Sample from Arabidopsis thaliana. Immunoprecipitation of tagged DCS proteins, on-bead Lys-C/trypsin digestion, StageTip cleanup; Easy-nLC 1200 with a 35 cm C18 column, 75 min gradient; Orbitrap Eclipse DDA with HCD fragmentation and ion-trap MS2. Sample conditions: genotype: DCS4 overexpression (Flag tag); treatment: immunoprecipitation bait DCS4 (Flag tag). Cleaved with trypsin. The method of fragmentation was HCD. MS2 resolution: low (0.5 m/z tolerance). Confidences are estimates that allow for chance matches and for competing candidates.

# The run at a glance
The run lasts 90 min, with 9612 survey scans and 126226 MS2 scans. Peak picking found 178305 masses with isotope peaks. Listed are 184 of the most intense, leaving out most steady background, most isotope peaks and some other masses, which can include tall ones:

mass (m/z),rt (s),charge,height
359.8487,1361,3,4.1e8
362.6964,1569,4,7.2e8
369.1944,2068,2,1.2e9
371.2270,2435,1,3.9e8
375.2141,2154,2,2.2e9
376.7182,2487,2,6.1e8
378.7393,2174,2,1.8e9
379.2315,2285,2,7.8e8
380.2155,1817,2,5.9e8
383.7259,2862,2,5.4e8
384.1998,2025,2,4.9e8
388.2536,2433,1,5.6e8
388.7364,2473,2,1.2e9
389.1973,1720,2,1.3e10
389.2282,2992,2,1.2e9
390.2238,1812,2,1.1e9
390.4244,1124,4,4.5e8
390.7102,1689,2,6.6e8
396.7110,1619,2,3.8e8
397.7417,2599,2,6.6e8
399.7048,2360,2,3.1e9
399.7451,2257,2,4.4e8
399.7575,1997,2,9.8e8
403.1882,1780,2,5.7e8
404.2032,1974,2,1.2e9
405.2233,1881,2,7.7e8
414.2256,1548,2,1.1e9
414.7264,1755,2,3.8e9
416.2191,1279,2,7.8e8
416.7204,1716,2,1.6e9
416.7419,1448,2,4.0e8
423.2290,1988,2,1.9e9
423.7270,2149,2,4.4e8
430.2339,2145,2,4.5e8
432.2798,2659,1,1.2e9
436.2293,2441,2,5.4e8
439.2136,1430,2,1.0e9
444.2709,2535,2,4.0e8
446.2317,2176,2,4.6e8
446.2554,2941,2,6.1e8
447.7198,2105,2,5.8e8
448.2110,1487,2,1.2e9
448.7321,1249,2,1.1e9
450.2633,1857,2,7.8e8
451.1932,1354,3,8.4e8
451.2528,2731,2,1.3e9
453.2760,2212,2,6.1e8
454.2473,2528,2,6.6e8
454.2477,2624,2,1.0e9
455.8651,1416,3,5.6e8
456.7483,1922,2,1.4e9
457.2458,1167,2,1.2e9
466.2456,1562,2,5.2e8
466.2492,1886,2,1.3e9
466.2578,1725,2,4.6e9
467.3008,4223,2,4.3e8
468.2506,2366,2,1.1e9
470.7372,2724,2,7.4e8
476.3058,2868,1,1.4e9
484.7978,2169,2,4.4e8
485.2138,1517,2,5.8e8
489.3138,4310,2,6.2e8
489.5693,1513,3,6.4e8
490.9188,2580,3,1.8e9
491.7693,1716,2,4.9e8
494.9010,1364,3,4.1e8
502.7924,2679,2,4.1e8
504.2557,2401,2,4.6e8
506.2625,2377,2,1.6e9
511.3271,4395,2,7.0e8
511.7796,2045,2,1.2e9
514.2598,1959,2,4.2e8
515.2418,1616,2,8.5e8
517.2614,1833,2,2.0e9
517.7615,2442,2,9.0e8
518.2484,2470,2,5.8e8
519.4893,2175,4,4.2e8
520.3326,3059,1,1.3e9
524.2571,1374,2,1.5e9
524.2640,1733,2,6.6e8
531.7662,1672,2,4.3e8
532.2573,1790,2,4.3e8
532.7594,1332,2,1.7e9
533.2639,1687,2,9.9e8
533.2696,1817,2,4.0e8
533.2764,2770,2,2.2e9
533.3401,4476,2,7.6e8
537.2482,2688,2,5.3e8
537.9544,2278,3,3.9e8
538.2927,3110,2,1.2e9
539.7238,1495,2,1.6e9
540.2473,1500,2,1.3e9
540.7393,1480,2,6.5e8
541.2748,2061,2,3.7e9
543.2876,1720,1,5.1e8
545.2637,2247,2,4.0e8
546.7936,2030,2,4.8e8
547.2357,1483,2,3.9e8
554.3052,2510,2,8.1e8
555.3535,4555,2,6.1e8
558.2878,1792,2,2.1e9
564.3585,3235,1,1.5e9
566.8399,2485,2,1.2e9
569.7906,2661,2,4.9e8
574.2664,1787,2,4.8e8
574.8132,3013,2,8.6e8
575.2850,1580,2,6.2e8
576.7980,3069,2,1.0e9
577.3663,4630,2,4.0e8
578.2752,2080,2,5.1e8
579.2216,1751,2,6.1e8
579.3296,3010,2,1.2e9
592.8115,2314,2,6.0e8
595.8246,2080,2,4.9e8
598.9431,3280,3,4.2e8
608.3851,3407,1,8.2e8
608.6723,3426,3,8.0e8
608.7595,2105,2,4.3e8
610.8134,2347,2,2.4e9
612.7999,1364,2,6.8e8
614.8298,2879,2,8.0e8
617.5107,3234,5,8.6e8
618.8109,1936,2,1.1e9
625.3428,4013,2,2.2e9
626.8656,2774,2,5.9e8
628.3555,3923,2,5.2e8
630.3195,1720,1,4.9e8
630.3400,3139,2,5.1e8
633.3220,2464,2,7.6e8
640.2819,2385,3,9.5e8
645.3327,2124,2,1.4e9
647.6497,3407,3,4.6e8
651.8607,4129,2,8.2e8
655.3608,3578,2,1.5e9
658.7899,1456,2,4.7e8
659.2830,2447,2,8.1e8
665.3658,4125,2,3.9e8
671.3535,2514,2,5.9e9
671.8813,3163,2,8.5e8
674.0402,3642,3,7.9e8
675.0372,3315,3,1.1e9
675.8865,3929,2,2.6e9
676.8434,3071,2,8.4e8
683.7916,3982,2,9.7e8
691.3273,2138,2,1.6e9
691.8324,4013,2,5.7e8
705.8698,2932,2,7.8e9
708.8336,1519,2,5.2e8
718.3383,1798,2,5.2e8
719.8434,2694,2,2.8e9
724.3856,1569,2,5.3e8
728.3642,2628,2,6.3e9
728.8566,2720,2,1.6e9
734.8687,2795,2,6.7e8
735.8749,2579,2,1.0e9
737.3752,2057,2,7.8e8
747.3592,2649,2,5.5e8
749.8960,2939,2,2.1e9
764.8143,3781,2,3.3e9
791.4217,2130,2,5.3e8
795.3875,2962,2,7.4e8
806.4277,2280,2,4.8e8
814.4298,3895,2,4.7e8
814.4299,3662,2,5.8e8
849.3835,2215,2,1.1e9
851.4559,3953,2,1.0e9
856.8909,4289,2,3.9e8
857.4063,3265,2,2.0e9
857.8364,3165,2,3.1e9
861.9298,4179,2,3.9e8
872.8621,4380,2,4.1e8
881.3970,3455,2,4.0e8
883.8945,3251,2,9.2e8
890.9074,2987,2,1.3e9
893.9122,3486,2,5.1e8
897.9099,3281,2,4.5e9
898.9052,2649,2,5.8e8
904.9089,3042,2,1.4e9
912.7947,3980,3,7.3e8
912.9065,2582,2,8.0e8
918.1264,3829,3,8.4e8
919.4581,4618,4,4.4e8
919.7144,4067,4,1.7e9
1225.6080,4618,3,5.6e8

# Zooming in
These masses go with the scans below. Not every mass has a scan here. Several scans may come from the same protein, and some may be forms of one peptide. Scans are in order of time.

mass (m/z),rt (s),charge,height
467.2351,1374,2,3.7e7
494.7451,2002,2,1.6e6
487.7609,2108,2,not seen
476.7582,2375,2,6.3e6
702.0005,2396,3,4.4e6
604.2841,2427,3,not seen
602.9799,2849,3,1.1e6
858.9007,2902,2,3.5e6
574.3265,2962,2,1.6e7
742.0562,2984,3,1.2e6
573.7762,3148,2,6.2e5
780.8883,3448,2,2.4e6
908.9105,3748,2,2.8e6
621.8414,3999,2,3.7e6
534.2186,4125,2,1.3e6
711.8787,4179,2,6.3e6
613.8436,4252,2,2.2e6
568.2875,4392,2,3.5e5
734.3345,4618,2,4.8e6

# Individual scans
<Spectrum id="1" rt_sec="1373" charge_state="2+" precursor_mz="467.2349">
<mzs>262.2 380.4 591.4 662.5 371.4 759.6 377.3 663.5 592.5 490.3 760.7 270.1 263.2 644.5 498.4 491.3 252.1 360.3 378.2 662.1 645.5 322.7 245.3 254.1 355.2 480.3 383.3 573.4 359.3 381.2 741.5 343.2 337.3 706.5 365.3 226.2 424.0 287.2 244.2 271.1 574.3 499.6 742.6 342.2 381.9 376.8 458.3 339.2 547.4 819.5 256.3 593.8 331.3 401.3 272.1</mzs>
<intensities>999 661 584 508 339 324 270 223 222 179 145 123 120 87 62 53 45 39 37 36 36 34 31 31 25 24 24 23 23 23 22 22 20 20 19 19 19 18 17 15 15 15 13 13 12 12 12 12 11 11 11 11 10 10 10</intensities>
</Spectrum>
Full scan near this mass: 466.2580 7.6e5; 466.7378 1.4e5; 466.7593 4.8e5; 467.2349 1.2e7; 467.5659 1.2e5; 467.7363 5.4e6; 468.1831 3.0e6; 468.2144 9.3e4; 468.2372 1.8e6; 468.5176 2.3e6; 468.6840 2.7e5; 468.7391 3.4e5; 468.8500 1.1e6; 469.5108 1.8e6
Putative IDs: no reliable match

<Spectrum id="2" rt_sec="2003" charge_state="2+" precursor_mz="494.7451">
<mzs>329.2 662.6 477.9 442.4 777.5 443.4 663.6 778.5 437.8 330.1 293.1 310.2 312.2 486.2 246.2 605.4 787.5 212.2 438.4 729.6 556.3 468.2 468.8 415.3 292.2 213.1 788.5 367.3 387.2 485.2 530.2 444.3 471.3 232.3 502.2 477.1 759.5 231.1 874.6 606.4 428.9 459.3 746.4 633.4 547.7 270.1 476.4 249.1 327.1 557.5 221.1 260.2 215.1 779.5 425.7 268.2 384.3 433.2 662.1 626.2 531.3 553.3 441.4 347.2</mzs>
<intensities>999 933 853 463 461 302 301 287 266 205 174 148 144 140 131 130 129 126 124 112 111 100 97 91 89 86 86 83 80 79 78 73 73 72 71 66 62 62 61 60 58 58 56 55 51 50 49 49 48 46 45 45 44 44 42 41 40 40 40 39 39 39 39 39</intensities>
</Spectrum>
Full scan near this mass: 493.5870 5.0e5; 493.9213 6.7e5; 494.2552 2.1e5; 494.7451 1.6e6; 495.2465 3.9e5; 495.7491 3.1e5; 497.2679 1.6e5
Putative IDs:
  NPDGYLPGR (0.99)
What each peak is:
212.2  b(2)
232.3  y(2)
310.2  b(3)-NH3
312.2  y(3)-NH3
327.1  b(3)
329.2  y(3)
367.3  b(4)-NH3
384.3  b(4)
437.8  y(8)++
442.4  y(4)
530.2  b(5)-NH3
605.4  y(5)
606.4  y(5) iso1
662.6  y(6)
663.6  y(6) iso1
759.5  y(7)-H2O
777.5  y(7)
778.5  y(7) iso1
874.6  y(8)

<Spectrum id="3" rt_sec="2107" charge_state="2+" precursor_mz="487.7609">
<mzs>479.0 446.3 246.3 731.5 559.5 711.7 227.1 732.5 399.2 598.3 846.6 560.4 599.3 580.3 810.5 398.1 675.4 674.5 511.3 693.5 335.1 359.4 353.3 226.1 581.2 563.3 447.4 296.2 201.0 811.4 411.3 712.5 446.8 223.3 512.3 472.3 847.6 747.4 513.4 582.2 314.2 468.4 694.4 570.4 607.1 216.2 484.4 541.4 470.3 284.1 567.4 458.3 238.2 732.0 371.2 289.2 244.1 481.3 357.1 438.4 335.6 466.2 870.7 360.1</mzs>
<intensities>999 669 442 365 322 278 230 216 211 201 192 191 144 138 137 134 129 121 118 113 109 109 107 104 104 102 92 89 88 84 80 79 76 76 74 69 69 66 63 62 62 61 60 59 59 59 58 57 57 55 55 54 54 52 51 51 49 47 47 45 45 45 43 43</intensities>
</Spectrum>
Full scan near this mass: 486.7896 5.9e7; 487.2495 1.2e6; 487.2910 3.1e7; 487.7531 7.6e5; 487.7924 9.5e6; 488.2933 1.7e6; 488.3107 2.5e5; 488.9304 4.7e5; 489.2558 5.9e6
Putative IDs:
  QDGDISLVK (0.99)
What each peak is:
216.2  a(2)
227.1  b(2)-NH3
244.1  b(2)
246.3  y(2)
284.1  b(3)-NH3
359.4  y(3)
399.2  b(4)-NH3
446.3  y(4)
479.0  p-H2O++
511.3  b(5)-H2O
541.4  y(5)-H2O
559.5  y(5)
598.3  b(6)-H2O
674.5  y(6)
731.5  y(7)
810.5  b(8)-H2O
846.6  y(8)
847.6  y(8) iso1

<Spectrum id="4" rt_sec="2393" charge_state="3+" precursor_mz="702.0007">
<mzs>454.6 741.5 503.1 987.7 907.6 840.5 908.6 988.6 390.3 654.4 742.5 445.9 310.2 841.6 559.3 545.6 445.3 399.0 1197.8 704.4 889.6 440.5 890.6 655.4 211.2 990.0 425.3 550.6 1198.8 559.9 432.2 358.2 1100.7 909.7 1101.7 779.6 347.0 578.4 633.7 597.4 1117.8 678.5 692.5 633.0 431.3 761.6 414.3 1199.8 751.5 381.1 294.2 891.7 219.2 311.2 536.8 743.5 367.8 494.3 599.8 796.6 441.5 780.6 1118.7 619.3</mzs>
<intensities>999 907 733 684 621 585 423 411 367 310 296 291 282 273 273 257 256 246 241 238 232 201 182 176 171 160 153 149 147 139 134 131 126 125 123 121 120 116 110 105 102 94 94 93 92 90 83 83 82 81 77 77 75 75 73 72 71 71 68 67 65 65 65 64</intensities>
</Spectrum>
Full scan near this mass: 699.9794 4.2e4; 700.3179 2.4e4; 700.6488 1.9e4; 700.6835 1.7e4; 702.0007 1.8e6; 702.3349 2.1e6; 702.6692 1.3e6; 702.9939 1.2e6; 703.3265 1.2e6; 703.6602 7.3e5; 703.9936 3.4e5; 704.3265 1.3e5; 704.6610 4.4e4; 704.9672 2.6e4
Putative IDs:
  GVHFHNSQPLFVSGGDDYK (0.99)
What each peak is:
310.2  y(2)
347.0  b(6)++
390.3  b(7)++
425.3  y(3)
454.6  b(8)++
503.1  b(9)++
559.3  b(10)++
578.4  b(5)
597.4  y(5)
633.0  b(11)++
654.4  y(6)
692.5  b(6)
741.5  y(7)
742.5  y(7) iso1
751.5  a(7)
761.6  b(7)-H2O
779.6  b(7)
780.6  b(7) iso1
840.5  y(8)
841.6  y(8) iso1
907.6  b(8)
908.6  b(8) iso1
987.7  y(9)
988.6  y(9) iso1
1100.7  y(10)
1117.8  b(10)
1118.7  b(10) iso1
1197.8  y(11)
1198.8  y(11) iso1

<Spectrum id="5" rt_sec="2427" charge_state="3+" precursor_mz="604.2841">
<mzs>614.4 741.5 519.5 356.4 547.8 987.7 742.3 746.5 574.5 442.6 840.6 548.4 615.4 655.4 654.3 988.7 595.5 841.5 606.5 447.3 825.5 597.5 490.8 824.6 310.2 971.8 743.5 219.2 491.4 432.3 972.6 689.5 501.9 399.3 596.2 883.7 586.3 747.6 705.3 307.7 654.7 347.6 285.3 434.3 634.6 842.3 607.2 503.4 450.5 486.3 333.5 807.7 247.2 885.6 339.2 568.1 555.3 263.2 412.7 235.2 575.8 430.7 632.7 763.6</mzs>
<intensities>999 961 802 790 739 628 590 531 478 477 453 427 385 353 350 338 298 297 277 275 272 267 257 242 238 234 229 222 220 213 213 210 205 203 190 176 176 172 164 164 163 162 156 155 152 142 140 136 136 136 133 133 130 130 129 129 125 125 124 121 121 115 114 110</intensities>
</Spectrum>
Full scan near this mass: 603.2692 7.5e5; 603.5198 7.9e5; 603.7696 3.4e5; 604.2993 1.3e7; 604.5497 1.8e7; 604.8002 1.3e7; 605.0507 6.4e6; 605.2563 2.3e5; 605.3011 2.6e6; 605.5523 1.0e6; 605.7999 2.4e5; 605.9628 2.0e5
Relative to scan 4, the neutral mass is about 293.15 Da lighter. Recurring here: scan 4's y(2), y(5), y(7), y(8) and y(9). Moved by the same mass, divided by the ion's charge: that scan's b(5) to 285.3 (b(2) here), b(6) to 399.3 (b(3) here), b(7) to 486.3 (b(4) here), b(8) to 614.4 (b(5) here), b(9)++ to 356.4 (b(6)++ here).
Putative IDs:
  FHNSQPLFVSGGDDYK (0.99)
What each peak is:
285.3  b(2)
310.2  y(2)
356.4  b(6)++
399.3  b(3)
486.3  b(4)
597.5  y(5)
614.4  b(5)
615.4  b(5) iso1
741.5  y(7)
742.3  y(7) iso1
824.6  b(7)
840.6  y(8)
841.5  y(8) iso1
987.7  y(9)
988.7  y(9) iso1

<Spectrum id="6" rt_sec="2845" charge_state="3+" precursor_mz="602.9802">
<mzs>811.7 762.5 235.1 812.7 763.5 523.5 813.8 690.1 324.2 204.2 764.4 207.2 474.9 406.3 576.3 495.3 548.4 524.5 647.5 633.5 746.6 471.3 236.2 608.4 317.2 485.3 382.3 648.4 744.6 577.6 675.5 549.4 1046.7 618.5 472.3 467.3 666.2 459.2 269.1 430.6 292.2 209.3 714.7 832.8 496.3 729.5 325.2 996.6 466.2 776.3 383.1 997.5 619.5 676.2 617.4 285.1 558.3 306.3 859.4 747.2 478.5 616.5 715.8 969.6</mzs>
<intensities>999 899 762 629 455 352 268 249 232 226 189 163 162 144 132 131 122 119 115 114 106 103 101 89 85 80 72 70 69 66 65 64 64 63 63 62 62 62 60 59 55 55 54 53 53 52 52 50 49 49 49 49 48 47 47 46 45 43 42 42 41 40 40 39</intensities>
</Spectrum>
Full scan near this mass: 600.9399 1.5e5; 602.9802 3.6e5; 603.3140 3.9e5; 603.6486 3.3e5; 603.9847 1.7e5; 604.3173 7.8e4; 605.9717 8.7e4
Putative IDs:
  SGFFHADPHPGNILIGK (0.99)
What each peak is:
204.2  y(2)
292.2  b(3)
317.2  y(3)
324.2  b(6)++
406.3  y(8)++
474.9  y(9)++
523.5  y(10)++
558.3  b(5)-H2O
576.3  b(5)
616.5  y(12)++
647.5  b(6)
714.7  y(7)
762.5  b(7)
763.5  b(7) iso1
811.7  y(8)
812.7  y(8) iso1
859.4  b(8)
996.6  b(9)

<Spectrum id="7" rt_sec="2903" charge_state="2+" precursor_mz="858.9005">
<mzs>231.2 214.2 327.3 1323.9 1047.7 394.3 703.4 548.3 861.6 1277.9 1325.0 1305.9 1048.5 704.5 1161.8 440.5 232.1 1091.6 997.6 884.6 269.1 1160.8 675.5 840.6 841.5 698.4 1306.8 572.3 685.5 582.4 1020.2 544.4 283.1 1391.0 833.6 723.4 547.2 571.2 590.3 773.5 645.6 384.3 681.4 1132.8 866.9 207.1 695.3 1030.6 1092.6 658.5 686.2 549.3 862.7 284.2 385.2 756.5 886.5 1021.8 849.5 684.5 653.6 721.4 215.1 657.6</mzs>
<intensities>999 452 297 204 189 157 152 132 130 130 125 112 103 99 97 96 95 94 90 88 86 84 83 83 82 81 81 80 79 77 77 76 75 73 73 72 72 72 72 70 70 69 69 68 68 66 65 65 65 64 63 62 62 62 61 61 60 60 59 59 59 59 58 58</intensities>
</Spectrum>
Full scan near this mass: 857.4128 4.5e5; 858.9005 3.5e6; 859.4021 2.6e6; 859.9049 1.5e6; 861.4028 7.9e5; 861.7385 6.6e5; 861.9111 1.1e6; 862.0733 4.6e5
Putative IDs:
  NVIIWGNHSSSQYPD (0.98)
What each peak is:
214.2  b(2)
231.2  y(2)
327.3  b(3)
394.3  y(3)
440.5  b(4)
1021.8  b(9)
1091.6  y(10)
1092.6  y(10) iso1
1277.9  y(11)
1305.9  b(12)-H2O
1323.9  b(12)
1325.0  b(12) iso1

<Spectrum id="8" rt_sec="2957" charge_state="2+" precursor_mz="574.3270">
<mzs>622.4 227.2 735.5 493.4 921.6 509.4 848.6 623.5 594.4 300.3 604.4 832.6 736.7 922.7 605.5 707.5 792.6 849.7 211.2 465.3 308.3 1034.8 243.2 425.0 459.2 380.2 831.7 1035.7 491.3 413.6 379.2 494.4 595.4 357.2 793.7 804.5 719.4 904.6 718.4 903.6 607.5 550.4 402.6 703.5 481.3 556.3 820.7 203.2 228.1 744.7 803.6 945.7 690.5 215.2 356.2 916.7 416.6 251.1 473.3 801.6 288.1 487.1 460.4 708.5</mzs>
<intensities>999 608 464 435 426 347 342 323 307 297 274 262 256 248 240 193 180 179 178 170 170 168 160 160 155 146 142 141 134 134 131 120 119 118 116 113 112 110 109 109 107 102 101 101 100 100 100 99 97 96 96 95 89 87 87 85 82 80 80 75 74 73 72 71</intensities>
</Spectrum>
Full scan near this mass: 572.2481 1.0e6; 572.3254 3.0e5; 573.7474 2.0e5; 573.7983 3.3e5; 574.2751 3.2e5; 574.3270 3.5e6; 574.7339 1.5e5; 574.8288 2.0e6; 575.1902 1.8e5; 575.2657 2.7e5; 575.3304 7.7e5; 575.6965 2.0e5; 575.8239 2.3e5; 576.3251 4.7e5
Putative IDs:
  ILENAGHLPLA (0.99)
What each peak is:
203.2  y(2)
227.2  b(2)
300.3  y(3)
550.4  y(5)
607.5  y(6)
718.4  b(7)-NH3
735.5  b(7)
736.7  b(7) iso1
792.6  y(8)
793.7  y(8) iso1
820.7  a(8)
831.7  b(8)-NH3
848.6  b(8)
849.7  b(8) iso1
903.6  y(9)-H2O
904.6  y(9)-NH3
921.6  y(9)
922.7  y(9) iso1
945.7  b(9)
1034.8  y(10)
1035.7  y(10) iso1

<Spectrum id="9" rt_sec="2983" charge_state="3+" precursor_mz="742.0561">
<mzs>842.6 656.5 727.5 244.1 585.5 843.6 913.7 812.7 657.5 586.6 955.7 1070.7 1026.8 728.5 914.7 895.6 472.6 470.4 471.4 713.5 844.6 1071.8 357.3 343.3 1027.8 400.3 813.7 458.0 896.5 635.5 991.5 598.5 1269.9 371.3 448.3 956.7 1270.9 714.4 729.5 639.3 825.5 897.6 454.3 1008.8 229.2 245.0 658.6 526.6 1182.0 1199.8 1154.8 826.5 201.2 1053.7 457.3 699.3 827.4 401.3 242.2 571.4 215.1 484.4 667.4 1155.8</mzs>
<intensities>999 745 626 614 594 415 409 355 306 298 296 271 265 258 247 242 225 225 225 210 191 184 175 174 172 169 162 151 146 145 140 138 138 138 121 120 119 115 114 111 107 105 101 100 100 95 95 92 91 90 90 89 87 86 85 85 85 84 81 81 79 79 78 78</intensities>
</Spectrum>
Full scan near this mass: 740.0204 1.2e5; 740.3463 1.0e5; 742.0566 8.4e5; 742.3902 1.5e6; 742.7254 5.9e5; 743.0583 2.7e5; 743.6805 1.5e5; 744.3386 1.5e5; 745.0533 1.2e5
Putative IDs:
  KEIVQDVTLQDLDAANARPQ (0.99)
What each peak is:
244.1  y(2)
357.3  b(6)++
371.3  b(3)
400.3  y(3)
470.4  b(4)
585.5  y(5)
586.6  y(5) iso1
598.5  b(5)
635.5  b(11)++
656.5  y(6)
657.5  y(6) iso1
713.5  b(6)
714.4  b(6) iso1
727.5  y(7)
728.5  y(7) iso1
812.7  b(7)
813.7  b(7) iso1
825.5  y(8)-NH3
842.6  y(8)
843.6  y(8) iso1
895.6  b(8)-H2O
896.5  b(8)-H2O iso1
913.7  b(8)
914.7  b(8) iso1
955.7  y(9)
956.7  y(9) iso1
1008.8  b(9)-H2O
1026.8  b(9)
1027.8  b(9) iso1
1070.7  y(10)
1071.8  y(10) iso1
1154.8  b(10)
1155.8  b(10) iso1
1269.9  b(11)
1270.9  b(11) iso1

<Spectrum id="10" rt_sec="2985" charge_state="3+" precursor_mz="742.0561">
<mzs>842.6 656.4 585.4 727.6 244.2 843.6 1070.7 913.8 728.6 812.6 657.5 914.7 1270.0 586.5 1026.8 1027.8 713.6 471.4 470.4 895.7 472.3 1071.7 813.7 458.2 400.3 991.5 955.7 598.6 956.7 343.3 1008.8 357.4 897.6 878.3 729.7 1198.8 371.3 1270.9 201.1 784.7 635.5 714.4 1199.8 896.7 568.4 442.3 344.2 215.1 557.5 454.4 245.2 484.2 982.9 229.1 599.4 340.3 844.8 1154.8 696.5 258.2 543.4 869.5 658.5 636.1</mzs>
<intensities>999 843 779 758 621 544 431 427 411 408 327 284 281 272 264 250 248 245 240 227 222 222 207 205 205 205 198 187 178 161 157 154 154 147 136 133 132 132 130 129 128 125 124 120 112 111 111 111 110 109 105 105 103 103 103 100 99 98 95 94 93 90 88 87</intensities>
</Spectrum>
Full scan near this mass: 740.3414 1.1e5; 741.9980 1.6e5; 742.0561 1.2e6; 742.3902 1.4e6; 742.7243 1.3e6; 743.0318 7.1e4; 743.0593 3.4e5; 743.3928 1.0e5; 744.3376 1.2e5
Same precursor as scan 9 and at about the same time. The peaks in common include scan 9's b(11)++, y(2), y(3), y(5), y(7), y(8), y(9) and y(10).
Putative IDs:
  KEIVQDVTLQDLDAANARPQ (0.99)
What each peak is:
244.2  y(2)
258.2  b(2)
357.4  b(6)++
371.3  b(3)
400.3  y(3)
454.4  y(4)-NH3
470.4  b(4)
471.4  y(4)
568.4  y(5)-NH3
585.4  y(5)
586.5  y(5) iso1
598.6  b(5)
635.5  b(11)++
656.4  y(6) or y(12)++
696.5  b(6)-NH3
713.6  b(6)
714.4  b(6) iso1
727.6  y(7)
728.6  y(7) iso1
812.6  b(7)
813.7  b(7) iso1
842.6  y(8)
843.6  y(8) iso1
878.3  y(16)++
895.7  b(8)-H2O
955.7  y(9)
991.5  b(18)++
1008.8  b(9)-H2O
1026.8  b(9)
1070.7  y(10)
1071.7  y(10) iso1
1154.8  b(10)
1198.8  y(11)
1199.8  y(11) iso1
1270.0  b(11)
1270.9  b(11) iso1

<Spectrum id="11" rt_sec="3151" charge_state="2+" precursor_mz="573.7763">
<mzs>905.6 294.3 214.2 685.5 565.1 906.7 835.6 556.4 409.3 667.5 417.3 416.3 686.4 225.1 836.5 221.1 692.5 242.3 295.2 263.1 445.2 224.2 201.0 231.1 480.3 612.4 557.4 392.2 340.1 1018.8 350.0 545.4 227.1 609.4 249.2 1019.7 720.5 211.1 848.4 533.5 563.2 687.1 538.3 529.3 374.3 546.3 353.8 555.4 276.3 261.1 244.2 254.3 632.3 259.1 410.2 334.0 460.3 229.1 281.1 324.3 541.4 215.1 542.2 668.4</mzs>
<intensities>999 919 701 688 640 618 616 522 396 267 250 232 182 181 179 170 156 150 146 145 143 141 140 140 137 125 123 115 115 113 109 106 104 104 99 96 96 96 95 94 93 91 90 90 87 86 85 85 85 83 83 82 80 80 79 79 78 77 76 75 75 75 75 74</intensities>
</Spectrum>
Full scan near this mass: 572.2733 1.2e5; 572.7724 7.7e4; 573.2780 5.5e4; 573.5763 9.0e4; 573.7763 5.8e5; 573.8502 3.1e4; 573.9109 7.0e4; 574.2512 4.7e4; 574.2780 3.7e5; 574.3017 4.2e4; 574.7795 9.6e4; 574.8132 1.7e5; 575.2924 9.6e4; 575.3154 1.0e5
Putative IDs:
  QIGYEFDFK (0.99)
What each peak is:
214.2  a(2)
224.2  b(2)-H2O
225.1  b(2)-NH3
242.3  b(2)
276.3  y(2)-H2O
281.1  b(3)-H2O
294.3  y(2)
409.3  y(3)
410.2  y(3) iso1
556.4  y(4)
557.4  y(4) iso1
565.1  p-H2O++
685.5  y(5)
686.4  y(5) iso1
720.5  b(6)-H2O
835.6  b(7)-H2O
848.4  y(6)
905.6  y(7)
906.7  y(7) iso1

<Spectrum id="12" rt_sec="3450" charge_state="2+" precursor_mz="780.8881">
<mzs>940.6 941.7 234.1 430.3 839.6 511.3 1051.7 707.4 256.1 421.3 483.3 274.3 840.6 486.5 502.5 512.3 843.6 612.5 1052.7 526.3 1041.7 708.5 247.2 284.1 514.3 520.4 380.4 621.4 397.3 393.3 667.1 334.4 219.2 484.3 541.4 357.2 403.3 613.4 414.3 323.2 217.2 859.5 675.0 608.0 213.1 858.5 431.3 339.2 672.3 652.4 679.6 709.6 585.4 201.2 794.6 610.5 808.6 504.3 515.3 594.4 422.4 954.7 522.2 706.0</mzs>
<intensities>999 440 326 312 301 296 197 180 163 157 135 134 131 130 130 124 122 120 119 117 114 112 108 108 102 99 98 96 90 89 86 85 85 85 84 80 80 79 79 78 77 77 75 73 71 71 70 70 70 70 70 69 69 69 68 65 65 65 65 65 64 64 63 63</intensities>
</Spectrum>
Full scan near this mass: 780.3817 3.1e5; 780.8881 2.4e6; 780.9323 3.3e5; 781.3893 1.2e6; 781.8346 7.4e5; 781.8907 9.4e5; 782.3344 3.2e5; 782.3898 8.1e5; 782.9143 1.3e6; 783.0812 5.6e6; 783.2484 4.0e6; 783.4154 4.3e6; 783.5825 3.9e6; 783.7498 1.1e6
Putative IDs:
  SSVFVTPPQGMPVSQ (0.99)
What each peak is:
217.2  y(2)-NH3
234.1  y(2)
274.3  b(3)
393.3  a(4)
403.3  b(4)-H2O
421.3  b(4)
430.3  y(4)
431.3  y(4) iso1
502.5  b(5)-H2O
520.4  b(5)
621.4  b(6)
843.6  y(8)
940.6  y(9)
941.7  y(9) iso1
1041.7  y(10)

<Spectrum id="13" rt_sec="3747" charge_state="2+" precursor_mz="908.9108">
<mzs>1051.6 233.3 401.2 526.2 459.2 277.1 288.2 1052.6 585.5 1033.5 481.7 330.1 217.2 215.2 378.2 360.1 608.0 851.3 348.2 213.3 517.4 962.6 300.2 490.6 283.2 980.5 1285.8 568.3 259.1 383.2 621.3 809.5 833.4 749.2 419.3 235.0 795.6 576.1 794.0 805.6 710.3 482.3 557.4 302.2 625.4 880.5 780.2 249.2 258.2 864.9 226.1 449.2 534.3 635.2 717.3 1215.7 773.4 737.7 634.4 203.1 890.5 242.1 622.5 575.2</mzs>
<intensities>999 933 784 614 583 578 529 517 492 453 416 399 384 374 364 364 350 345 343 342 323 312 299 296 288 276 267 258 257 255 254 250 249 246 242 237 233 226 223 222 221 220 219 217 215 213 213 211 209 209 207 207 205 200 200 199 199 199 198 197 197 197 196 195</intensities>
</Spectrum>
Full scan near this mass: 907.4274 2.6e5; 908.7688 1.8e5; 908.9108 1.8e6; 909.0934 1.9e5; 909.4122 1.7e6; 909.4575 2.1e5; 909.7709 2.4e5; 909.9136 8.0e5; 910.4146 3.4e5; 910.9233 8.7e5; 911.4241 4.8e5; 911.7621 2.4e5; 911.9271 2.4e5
Putative IDs:
  M[Oxidation]ETVGSETEAYAIADTI (0.99)
What each peak is:
215.2  y(2)-H2O
233.3  y(2)
249.2  a(2)
259.1  b(2)-H2O
277.1  b(2)
348.2  y(3)
360.1  b(3)-H2O
378.2  b(3)
401.2  y(4)-H2O
419.3  y(4)
449.2  a(4)
459.2  b(4)-H2O
534.3  b(5)
621.3  b(6)
833.4  b(8)-H2O
851.3  b(8)
980.5  b(9)
1033.5  b(10)-H2O
1051.6  b(10)
1052.6  b(10) iso1

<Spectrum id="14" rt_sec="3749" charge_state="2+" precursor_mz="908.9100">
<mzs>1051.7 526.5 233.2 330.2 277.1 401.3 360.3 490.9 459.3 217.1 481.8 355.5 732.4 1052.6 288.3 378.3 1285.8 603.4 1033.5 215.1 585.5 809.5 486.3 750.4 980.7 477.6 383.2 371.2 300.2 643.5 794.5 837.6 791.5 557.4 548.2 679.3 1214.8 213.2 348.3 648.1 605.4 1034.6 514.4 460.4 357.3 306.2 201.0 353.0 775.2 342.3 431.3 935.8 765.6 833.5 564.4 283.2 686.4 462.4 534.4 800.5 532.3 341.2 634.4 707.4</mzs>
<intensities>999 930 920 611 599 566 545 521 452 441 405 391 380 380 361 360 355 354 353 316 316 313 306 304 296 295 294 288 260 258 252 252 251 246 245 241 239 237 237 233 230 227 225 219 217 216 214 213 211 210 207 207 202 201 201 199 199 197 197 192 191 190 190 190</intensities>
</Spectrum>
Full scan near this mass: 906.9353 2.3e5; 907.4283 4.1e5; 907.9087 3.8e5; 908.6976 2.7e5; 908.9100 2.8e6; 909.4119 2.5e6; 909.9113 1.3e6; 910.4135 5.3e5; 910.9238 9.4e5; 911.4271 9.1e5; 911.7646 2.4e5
Same precursor as scan 13 and at about the same time. Recurring here: scan 13's b(2), b(3), b(5), b(9), b(10), y(2) and y(3).
Putative IDs:
  M[Oxidation]ETVGSETEAYAIADTI (0.99)
What each peak is:
233.2  y(2)
277.1  b(2)
348.3  y(3)
360.3  b(3)-H2O
378.3  b(3)
459.3  b(4)-H2O
477.6  b(4)
514.4  y(5)-H2O
532.3  y(5)
534.4  b(5)
603.4  y(6) or b(6)-H2O
732.4  b(7)-H2O
750.4  b(7)
833.5  b(8)-H2O
837.6  y(8)
980.7  b(9)
1033.5  b(10)-H2O
1034.6  b(10)-H2O iso1
1051.7  b(10)
1052.6  b(10) iso1
1214.8  b(11)
1285.8  b(12)

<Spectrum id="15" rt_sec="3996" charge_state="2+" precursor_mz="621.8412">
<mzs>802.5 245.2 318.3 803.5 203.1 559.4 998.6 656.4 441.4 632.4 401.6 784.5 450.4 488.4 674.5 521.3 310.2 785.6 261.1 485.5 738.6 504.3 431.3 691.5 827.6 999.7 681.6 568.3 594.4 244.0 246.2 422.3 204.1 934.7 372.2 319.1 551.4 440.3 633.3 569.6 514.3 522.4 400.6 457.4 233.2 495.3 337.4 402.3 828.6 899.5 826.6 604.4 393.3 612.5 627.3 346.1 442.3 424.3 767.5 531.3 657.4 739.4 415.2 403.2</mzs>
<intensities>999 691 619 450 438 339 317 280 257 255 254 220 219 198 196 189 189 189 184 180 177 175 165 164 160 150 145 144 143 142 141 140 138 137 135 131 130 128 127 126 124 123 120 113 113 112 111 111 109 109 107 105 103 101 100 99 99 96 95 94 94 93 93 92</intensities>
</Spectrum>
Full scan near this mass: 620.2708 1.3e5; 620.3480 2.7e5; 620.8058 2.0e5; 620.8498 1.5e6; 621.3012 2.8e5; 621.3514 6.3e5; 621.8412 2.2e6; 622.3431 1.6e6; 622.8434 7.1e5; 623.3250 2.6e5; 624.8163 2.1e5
Putative IDs:
  GIM[Oxidation]LGADQPVIL (0.99)
What each peak is:
245.2  y(2)
318.3  b(3)
431.3  b(4)
441.4  y(4)
442.3  y(4) iso1
488.4  b(5)
551.4  y(5)-H2O
559.4  b(6)
569.6  y(5)
656.4  b(7)-H2O
657.4  b(7)-H2O iso1
674.5  b(7)
784.5  b(8)-H2O
802.5  b(8)
803.5  b(8) iso1
899.5  b(9)
998.6  b(10)
999.7  b(10) iso1

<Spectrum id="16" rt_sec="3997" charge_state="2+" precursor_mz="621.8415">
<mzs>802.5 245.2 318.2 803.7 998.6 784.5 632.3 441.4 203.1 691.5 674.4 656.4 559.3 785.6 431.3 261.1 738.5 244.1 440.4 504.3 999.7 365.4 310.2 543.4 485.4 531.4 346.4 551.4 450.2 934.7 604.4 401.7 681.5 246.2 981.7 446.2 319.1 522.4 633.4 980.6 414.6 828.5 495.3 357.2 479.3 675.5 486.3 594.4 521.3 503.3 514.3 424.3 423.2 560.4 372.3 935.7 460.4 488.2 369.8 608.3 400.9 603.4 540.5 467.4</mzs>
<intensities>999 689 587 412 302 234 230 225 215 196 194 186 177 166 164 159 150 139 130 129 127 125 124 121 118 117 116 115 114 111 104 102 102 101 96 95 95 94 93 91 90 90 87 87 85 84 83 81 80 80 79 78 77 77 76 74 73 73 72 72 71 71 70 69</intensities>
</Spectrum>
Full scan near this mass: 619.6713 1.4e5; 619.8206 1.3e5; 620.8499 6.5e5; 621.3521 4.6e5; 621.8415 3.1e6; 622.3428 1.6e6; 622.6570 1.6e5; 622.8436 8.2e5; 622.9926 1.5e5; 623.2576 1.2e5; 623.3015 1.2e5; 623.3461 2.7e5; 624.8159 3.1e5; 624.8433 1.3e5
The same precursor as scan 15 and at about the same time. Shared peaks include scan 15's b(4), b(5), b(6), b(7), b(8), b(10), y(2) and y(4).
Putative IDs:
  GIM[Oxidation]LGADQPVIL (0.99)
What each peak is:
245.2  y(2)
318.2  b(3)
424.3  y(4)-NH3
431.3  b(4)
441.4  y(4)
460.4  a(5)
488.2  b(5)
531.4  a(6)
551.4  y(5)-H2O
559.3  b(6)
560.4  b(6) iso1
656.4  b(7)-H2O
674.4  b(7)
675.5  b(7) iso1
738.5  y(7)-NH3
802.5  b(8)
803.7  b(8) iso1
980.6  b(10)-H2O
998.6  b(10)
999.7  b(10) iso1

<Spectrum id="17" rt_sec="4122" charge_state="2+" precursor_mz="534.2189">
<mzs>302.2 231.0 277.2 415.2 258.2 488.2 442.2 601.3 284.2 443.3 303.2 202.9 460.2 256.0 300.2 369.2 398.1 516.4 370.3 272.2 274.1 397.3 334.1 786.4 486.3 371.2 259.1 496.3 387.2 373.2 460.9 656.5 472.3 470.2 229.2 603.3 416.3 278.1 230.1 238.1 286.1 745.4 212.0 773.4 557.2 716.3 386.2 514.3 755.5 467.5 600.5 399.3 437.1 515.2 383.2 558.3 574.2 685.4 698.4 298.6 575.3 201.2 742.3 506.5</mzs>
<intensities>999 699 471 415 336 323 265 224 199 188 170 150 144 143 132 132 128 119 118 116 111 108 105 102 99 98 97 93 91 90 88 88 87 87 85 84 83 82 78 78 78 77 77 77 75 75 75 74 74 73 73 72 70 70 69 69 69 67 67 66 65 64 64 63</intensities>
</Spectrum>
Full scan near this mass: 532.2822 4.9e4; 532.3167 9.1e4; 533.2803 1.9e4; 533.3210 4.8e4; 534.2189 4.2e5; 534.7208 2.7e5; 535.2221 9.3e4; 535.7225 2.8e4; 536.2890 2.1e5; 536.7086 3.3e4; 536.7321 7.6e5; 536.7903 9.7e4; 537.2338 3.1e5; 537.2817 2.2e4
Putative IDs:
  DDAWLDGEF (0.98)
What each peak is:
231.0  b(2)
274.1  a(3)
277.2  y(2)-H2O
284.2  b(3)-H2O
302.2  b(3)
334.1  y(3)-H2O
470.2  b(4)-H2O
488.2  b(4)
601.3  b(5)
698.4  b(6)-H2O
716.3  b(6)
773.4  b(7)

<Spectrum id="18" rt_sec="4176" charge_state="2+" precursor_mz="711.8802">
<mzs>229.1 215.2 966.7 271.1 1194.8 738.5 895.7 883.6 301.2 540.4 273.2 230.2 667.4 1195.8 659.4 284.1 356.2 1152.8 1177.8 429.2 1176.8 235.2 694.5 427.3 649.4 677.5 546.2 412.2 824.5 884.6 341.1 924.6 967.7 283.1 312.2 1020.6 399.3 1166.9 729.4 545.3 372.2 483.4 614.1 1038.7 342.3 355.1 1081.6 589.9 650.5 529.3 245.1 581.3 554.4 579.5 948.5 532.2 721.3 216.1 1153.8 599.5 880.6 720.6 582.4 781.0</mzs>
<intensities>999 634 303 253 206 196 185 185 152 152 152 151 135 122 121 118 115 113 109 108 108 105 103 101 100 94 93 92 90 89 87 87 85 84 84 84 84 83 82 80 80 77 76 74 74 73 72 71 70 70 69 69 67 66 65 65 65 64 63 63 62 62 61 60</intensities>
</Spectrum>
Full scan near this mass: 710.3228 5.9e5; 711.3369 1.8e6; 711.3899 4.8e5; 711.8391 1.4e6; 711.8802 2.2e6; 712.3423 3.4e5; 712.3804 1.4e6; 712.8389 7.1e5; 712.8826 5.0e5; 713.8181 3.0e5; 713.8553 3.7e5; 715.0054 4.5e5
Putative IDs:
  GVNWAAFHPTLPL (0.99)
What each peak is:
229.1  y(2)
540.4  y(5)
581.3  b(6)-H2O
599.5  b(6)
677.5  y(6)
729.4  b(7)-NH3
824.5  y(7)
883.6  b(8)
884.6  b(8) iso1
895.7  y(8)
966.7  y(9)
967.7  y(9) iso1
1081.6  b(10)
1152.8  y(10)
1153.8  y(10) iso1
1176.8  b(11)-H2O
1177.8  b(11)-NH3
1194.8  b(11)
1195.8  b(11) iso1

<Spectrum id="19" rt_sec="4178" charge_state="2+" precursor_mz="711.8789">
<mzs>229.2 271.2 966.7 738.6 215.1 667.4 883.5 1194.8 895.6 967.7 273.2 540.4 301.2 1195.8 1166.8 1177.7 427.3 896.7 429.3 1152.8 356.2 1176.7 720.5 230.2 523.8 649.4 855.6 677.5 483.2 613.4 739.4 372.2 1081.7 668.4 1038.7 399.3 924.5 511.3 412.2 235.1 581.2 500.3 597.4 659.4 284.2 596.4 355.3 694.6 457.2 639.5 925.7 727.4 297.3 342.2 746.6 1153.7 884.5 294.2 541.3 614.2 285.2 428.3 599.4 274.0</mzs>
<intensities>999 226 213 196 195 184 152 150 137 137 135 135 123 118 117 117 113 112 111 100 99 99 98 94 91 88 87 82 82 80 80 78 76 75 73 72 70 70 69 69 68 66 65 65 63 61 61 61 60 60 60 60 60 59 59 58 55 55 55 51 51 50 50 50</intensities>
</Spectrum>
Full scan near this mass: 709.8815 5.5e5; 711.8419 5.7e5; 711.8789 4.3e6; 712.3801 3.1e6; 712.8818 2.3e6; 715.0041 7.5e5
The same precursor as scan 18 and at about the same time. The peaks in common include that scan's b(10), b(11), y(2), y(5), y(6), y(8), y(9) and y(10).
Putative IDs:
  GVNWAAFHPTLPL (0.99)
What each peak is:
229.2  y(2)
271.2  b(3)
342.2  y(3)
429.3  a(4)
457.2  b(4)
500.3  a(5)
511.3  b(5)-NH3
540.4  y(5)
541.3  y(5) iso1
599.4  b(6)
659.4  y(6)-H2O
677.5  y(6)
746.6  b(7)
883.5  b(8)
884.5  b(8) iso1
895.6  y(8)
966.7  y(9)
967.7  y(9) iso1
1081.7  b(10)
1152.8  y(10)
1153.7  y(10) iso1
1176.7  b(11)-H2O
1177.7  b(11)-NH3
1194.8  b(11)
1195.8  b(11) iso1

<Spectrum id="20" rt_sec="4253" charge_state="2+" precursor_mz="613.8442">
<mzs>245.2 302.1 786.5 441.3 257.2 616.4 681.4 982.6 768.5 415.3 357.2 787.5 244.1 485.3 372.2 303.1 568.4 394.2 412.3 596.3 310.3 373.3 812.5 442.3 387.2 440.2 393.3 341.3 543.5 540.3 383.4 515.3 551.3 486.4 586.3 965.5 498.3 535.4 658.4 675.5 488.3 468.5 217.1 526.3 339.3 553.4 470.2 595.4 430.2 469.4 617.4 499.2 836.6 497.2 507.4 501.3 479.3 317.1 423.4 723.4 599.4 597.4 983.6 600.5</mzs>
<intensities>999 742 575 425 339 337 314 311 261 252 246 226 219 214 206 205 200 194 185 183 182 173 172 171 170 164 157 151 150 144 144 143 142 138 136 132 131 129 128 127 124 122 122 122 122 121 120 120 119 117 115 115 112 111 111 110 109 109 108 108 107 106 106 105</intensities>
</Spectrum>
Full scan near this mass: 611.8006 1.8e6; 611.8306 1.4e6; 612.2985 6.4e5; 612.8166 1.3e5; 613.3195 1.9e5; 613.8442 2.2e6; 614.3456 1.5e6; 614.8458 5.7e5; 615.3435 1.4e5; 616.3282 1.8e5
Relative to scan 15, this peptide measures about 15.99 Da lighter. The peaks in common include scan 15's y(2) and y(4). Moved by the same mass: scan 15's b(3) to 302.1, b(4) to 415.3, b(7) to 658.4, b(8) to 786.5, b(10) to 982.6.
Putative IDs:
  GIMLGADQPVIL (0.98)
What each peak is:
245.2  y(2)
302.1  b(3)
415.3  b(4)
441.3  y(4)
442.3  y(4) iso1
658.4  b(7)
768.5  b(8)-H2O
786.5  b(8)
787.5  b(8) iso1
812.5  y(8)
982.6  b(10)
983.6  b(10) iso1

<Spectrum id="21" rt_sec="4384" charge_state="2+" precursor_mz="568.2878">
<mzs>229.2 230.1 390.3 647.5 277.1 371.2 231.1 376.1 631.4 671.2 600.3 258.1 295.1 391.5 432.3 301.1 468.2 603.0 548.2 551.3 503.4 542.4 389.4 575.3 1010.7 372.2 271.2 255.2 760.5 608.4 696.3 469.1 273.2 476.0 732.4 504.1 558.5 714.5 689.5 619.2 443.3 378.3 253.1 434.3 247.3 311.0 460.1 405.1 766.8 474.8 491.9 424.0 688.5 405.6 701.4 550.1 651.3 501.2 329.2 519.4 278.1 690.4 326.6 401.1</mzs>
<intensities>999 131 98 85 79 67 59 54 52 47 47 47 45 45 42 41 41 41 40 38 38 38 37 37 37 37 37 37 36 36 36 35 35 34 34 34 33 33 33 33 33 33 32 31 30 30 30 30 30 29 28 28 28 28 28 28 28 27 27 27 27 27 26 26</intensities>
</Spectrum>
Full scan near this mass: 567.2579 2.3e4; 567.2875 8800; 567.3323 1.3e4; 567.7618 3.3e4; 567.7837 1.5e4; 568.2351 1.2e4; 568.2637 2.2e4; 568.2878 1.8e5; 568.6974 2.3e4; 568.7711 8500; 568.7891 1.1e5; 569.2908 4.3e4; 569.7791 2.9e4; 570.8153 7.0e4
Putative IDs:
  M[Oxidation]ELIDAAFPL (0.99)
What each peak is:
229.2  y(2)
277.1  b(2)
390.3  b(3)
503.4  b(4)
600.3  b(5)-H2O
689.5  b(6)
760.5  b(7)

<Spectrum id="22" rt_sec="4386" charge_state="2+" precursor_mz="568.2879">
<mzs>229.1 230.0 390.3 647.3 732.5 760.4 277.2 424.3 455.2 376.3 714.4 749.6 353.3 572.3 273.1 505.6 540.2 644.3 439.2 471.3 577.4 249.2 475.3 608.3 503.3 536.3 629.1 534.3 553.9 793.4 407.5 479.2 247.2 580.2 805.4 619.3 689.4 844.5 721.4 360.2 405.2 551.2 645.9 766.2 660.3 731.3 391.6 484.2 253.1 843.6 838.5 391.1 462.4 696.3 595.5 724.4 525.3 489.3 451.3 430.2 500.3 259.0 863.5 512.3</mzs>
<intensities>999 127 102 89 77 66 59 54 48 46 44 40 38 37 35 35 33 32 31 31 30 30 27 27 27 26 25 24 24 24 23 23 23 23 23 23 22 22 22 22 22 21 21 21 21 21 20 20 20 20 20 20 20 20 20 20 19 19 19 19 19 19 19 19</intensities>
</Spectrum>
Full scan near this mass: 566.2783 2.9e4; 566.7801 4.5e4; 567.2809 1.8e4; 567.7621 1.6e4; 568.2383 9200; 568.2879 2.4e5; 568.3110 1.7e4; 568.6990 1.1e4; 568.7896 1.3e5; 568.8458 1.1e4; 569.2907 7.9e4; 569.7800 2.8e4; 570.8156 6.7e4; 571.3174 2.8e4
The same precursor as scan 21 and at about the same time. Recurring here: scan 21's b(2), b(3), b(4), b(6), b(7) and y(2).
Putative IDs:
  M[Oxidation]ELIDAAFPL (0.99)
What each peak is:
229.1  y(2)
249.2  a(2)
277.2  b(2)
376.3  y(3)
390.3  b(3)
475.3  a(4)
503.3  b(4)
689.4  b(6)
732.5  a(7)
760.4  b(7)

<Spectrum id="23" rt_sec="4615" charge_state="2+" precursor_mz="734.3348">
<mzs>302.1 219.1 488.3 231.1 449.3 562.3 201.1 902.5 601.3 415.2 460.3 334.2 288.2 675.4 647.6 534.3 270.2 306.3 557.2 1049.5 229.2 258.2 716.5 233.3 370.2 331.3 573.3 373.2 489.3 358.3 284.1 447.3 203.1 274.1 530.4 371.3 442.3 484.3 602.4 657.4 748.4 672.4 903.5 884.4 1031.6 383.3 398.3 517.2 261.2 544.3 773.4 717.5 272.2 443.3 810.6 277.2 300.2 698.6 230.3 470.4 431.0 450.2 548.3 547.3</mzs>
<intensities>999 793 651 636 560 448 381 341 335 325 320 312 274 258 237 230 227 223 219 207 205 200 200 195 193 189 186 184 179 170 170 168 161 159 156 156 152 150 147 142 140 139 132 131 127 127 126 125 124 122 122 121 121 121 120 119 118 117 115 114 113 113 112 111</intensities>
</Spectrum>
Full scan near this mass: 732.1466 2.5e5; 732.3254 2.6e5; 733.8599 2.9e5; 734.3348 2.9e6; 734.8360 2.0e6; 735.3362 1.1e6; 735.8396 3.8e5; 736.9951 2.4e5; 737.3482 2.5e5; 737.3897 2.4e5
Compared with scan 17, the neutral mass is about 400.23 Da heavier. Shared peaks include that scan's b(2), b(3), b(4), b(5), b(6) and b(7).
Putative IDs:
  DDAWLDGEFISTV (0.99)
What each peak is:
219.1  y(2)
231.1  b(2)
274.1  a(3)
284.1  b(3)-H2O
288.2  y(3)-H2O
302.1  b(3)
306.3  y(3)
460.3  a(4)
488.3  b(4)
489.3  b(4) iso1
573.3  a(5)
601.3  b(5)
602.4  b(5) iso1
716.5  b(6)
717.5  b(6) iso1
773.4  b(7)
884.4  b(8)-H2O
902.5  b(8)
903.5  b(8) iso1
1049.5  b(9)

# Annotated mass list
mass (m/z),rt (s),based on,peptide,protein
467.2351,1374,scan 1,no label,-
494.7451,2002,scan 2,NPDGYLPGR,GOST seven transmembrane domain-containing protein (A0A654ESC3)
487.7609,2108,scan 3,QDGDISLVK,GOST seven transmembrane domain-containing protein (A0A654ESC3)
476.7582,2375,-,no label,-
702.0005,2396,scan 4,GVHFHNSQPLFVSGGDDYK,At1g62020 (or a close relative)
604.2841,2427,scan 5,FHNSQPLFVSGGDDYK,At1g62020 (or a close relative)
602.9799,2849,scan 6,SGFFHADPHPGNILIGK,Protein kinase superfamily protein (F4JRQ4)
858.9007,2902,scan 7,NVIIWGNHSSSQYPD,MDH1
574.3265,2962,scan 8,ILENAGHLPLA,At1g62020 (or a close relative)
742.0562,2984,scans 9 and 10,KEIVQDVTLQDLDAANARPQ,RIN1
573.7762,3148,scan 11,QIGYEFDFK,Protein kinase superfamily protein (F4JRQ4)
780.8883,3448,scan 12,SSVFVTPPQGMPVSQ,At1g62020
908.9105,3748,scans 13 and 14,M[Oxidation]ETVGSETEAYAIADTI,CLPR1
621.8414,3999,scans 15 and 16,GIM[Oxidation]LGADQPVIL,MDH1 (or a close relative)
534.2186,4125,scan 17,DDAWLDGEF,MDH1
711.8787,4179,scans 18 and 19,GVNWAAFHPTLPL,At1g62020
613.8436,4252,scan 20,GIMLGADQPVIL,MDH1 (or a close relative)
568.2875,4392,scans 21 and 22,M[Oxidation]ELIDAAFPL,MDH1
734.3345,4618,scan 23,DDAWLDGEFISTV,MDH1

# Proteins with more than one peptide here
- Scans 2 and 3: 2 peptides of GOST seven transmembrane domain-containing protein (AN1_LOCUS7152, A0A654ESC3). These scans cover residues 189-197 and 479-487 of its 506 residues.
- Scans 4, 5, 8, 12, 18 and 19: 5 peptides of Coatomer subunit alpha-1 (At1g62020, Q94A40). These scans cover residues 56-74, 206-218, 750-760 and 898-912 of its 1216 residues. 3 of the peptides could also come from a close relative.
- Scans 6 and 11: 2 peptides of Protein kinase superfamily protein (At4g24810, F4JRQ4). These scans cover residues 205-213 and 301-317 of its 481 residues.
- Scans 7, 15, 16, 17, 20, 21, 22 and 23: 5 peptides of Malate dehydrogenase 1, cytoplasmic (MDH1, P93819). These scans cover residues 28-39, 56-65, 181-195 and 216-228 of its 332 residues. 1 of the peptides could also come from a close relative.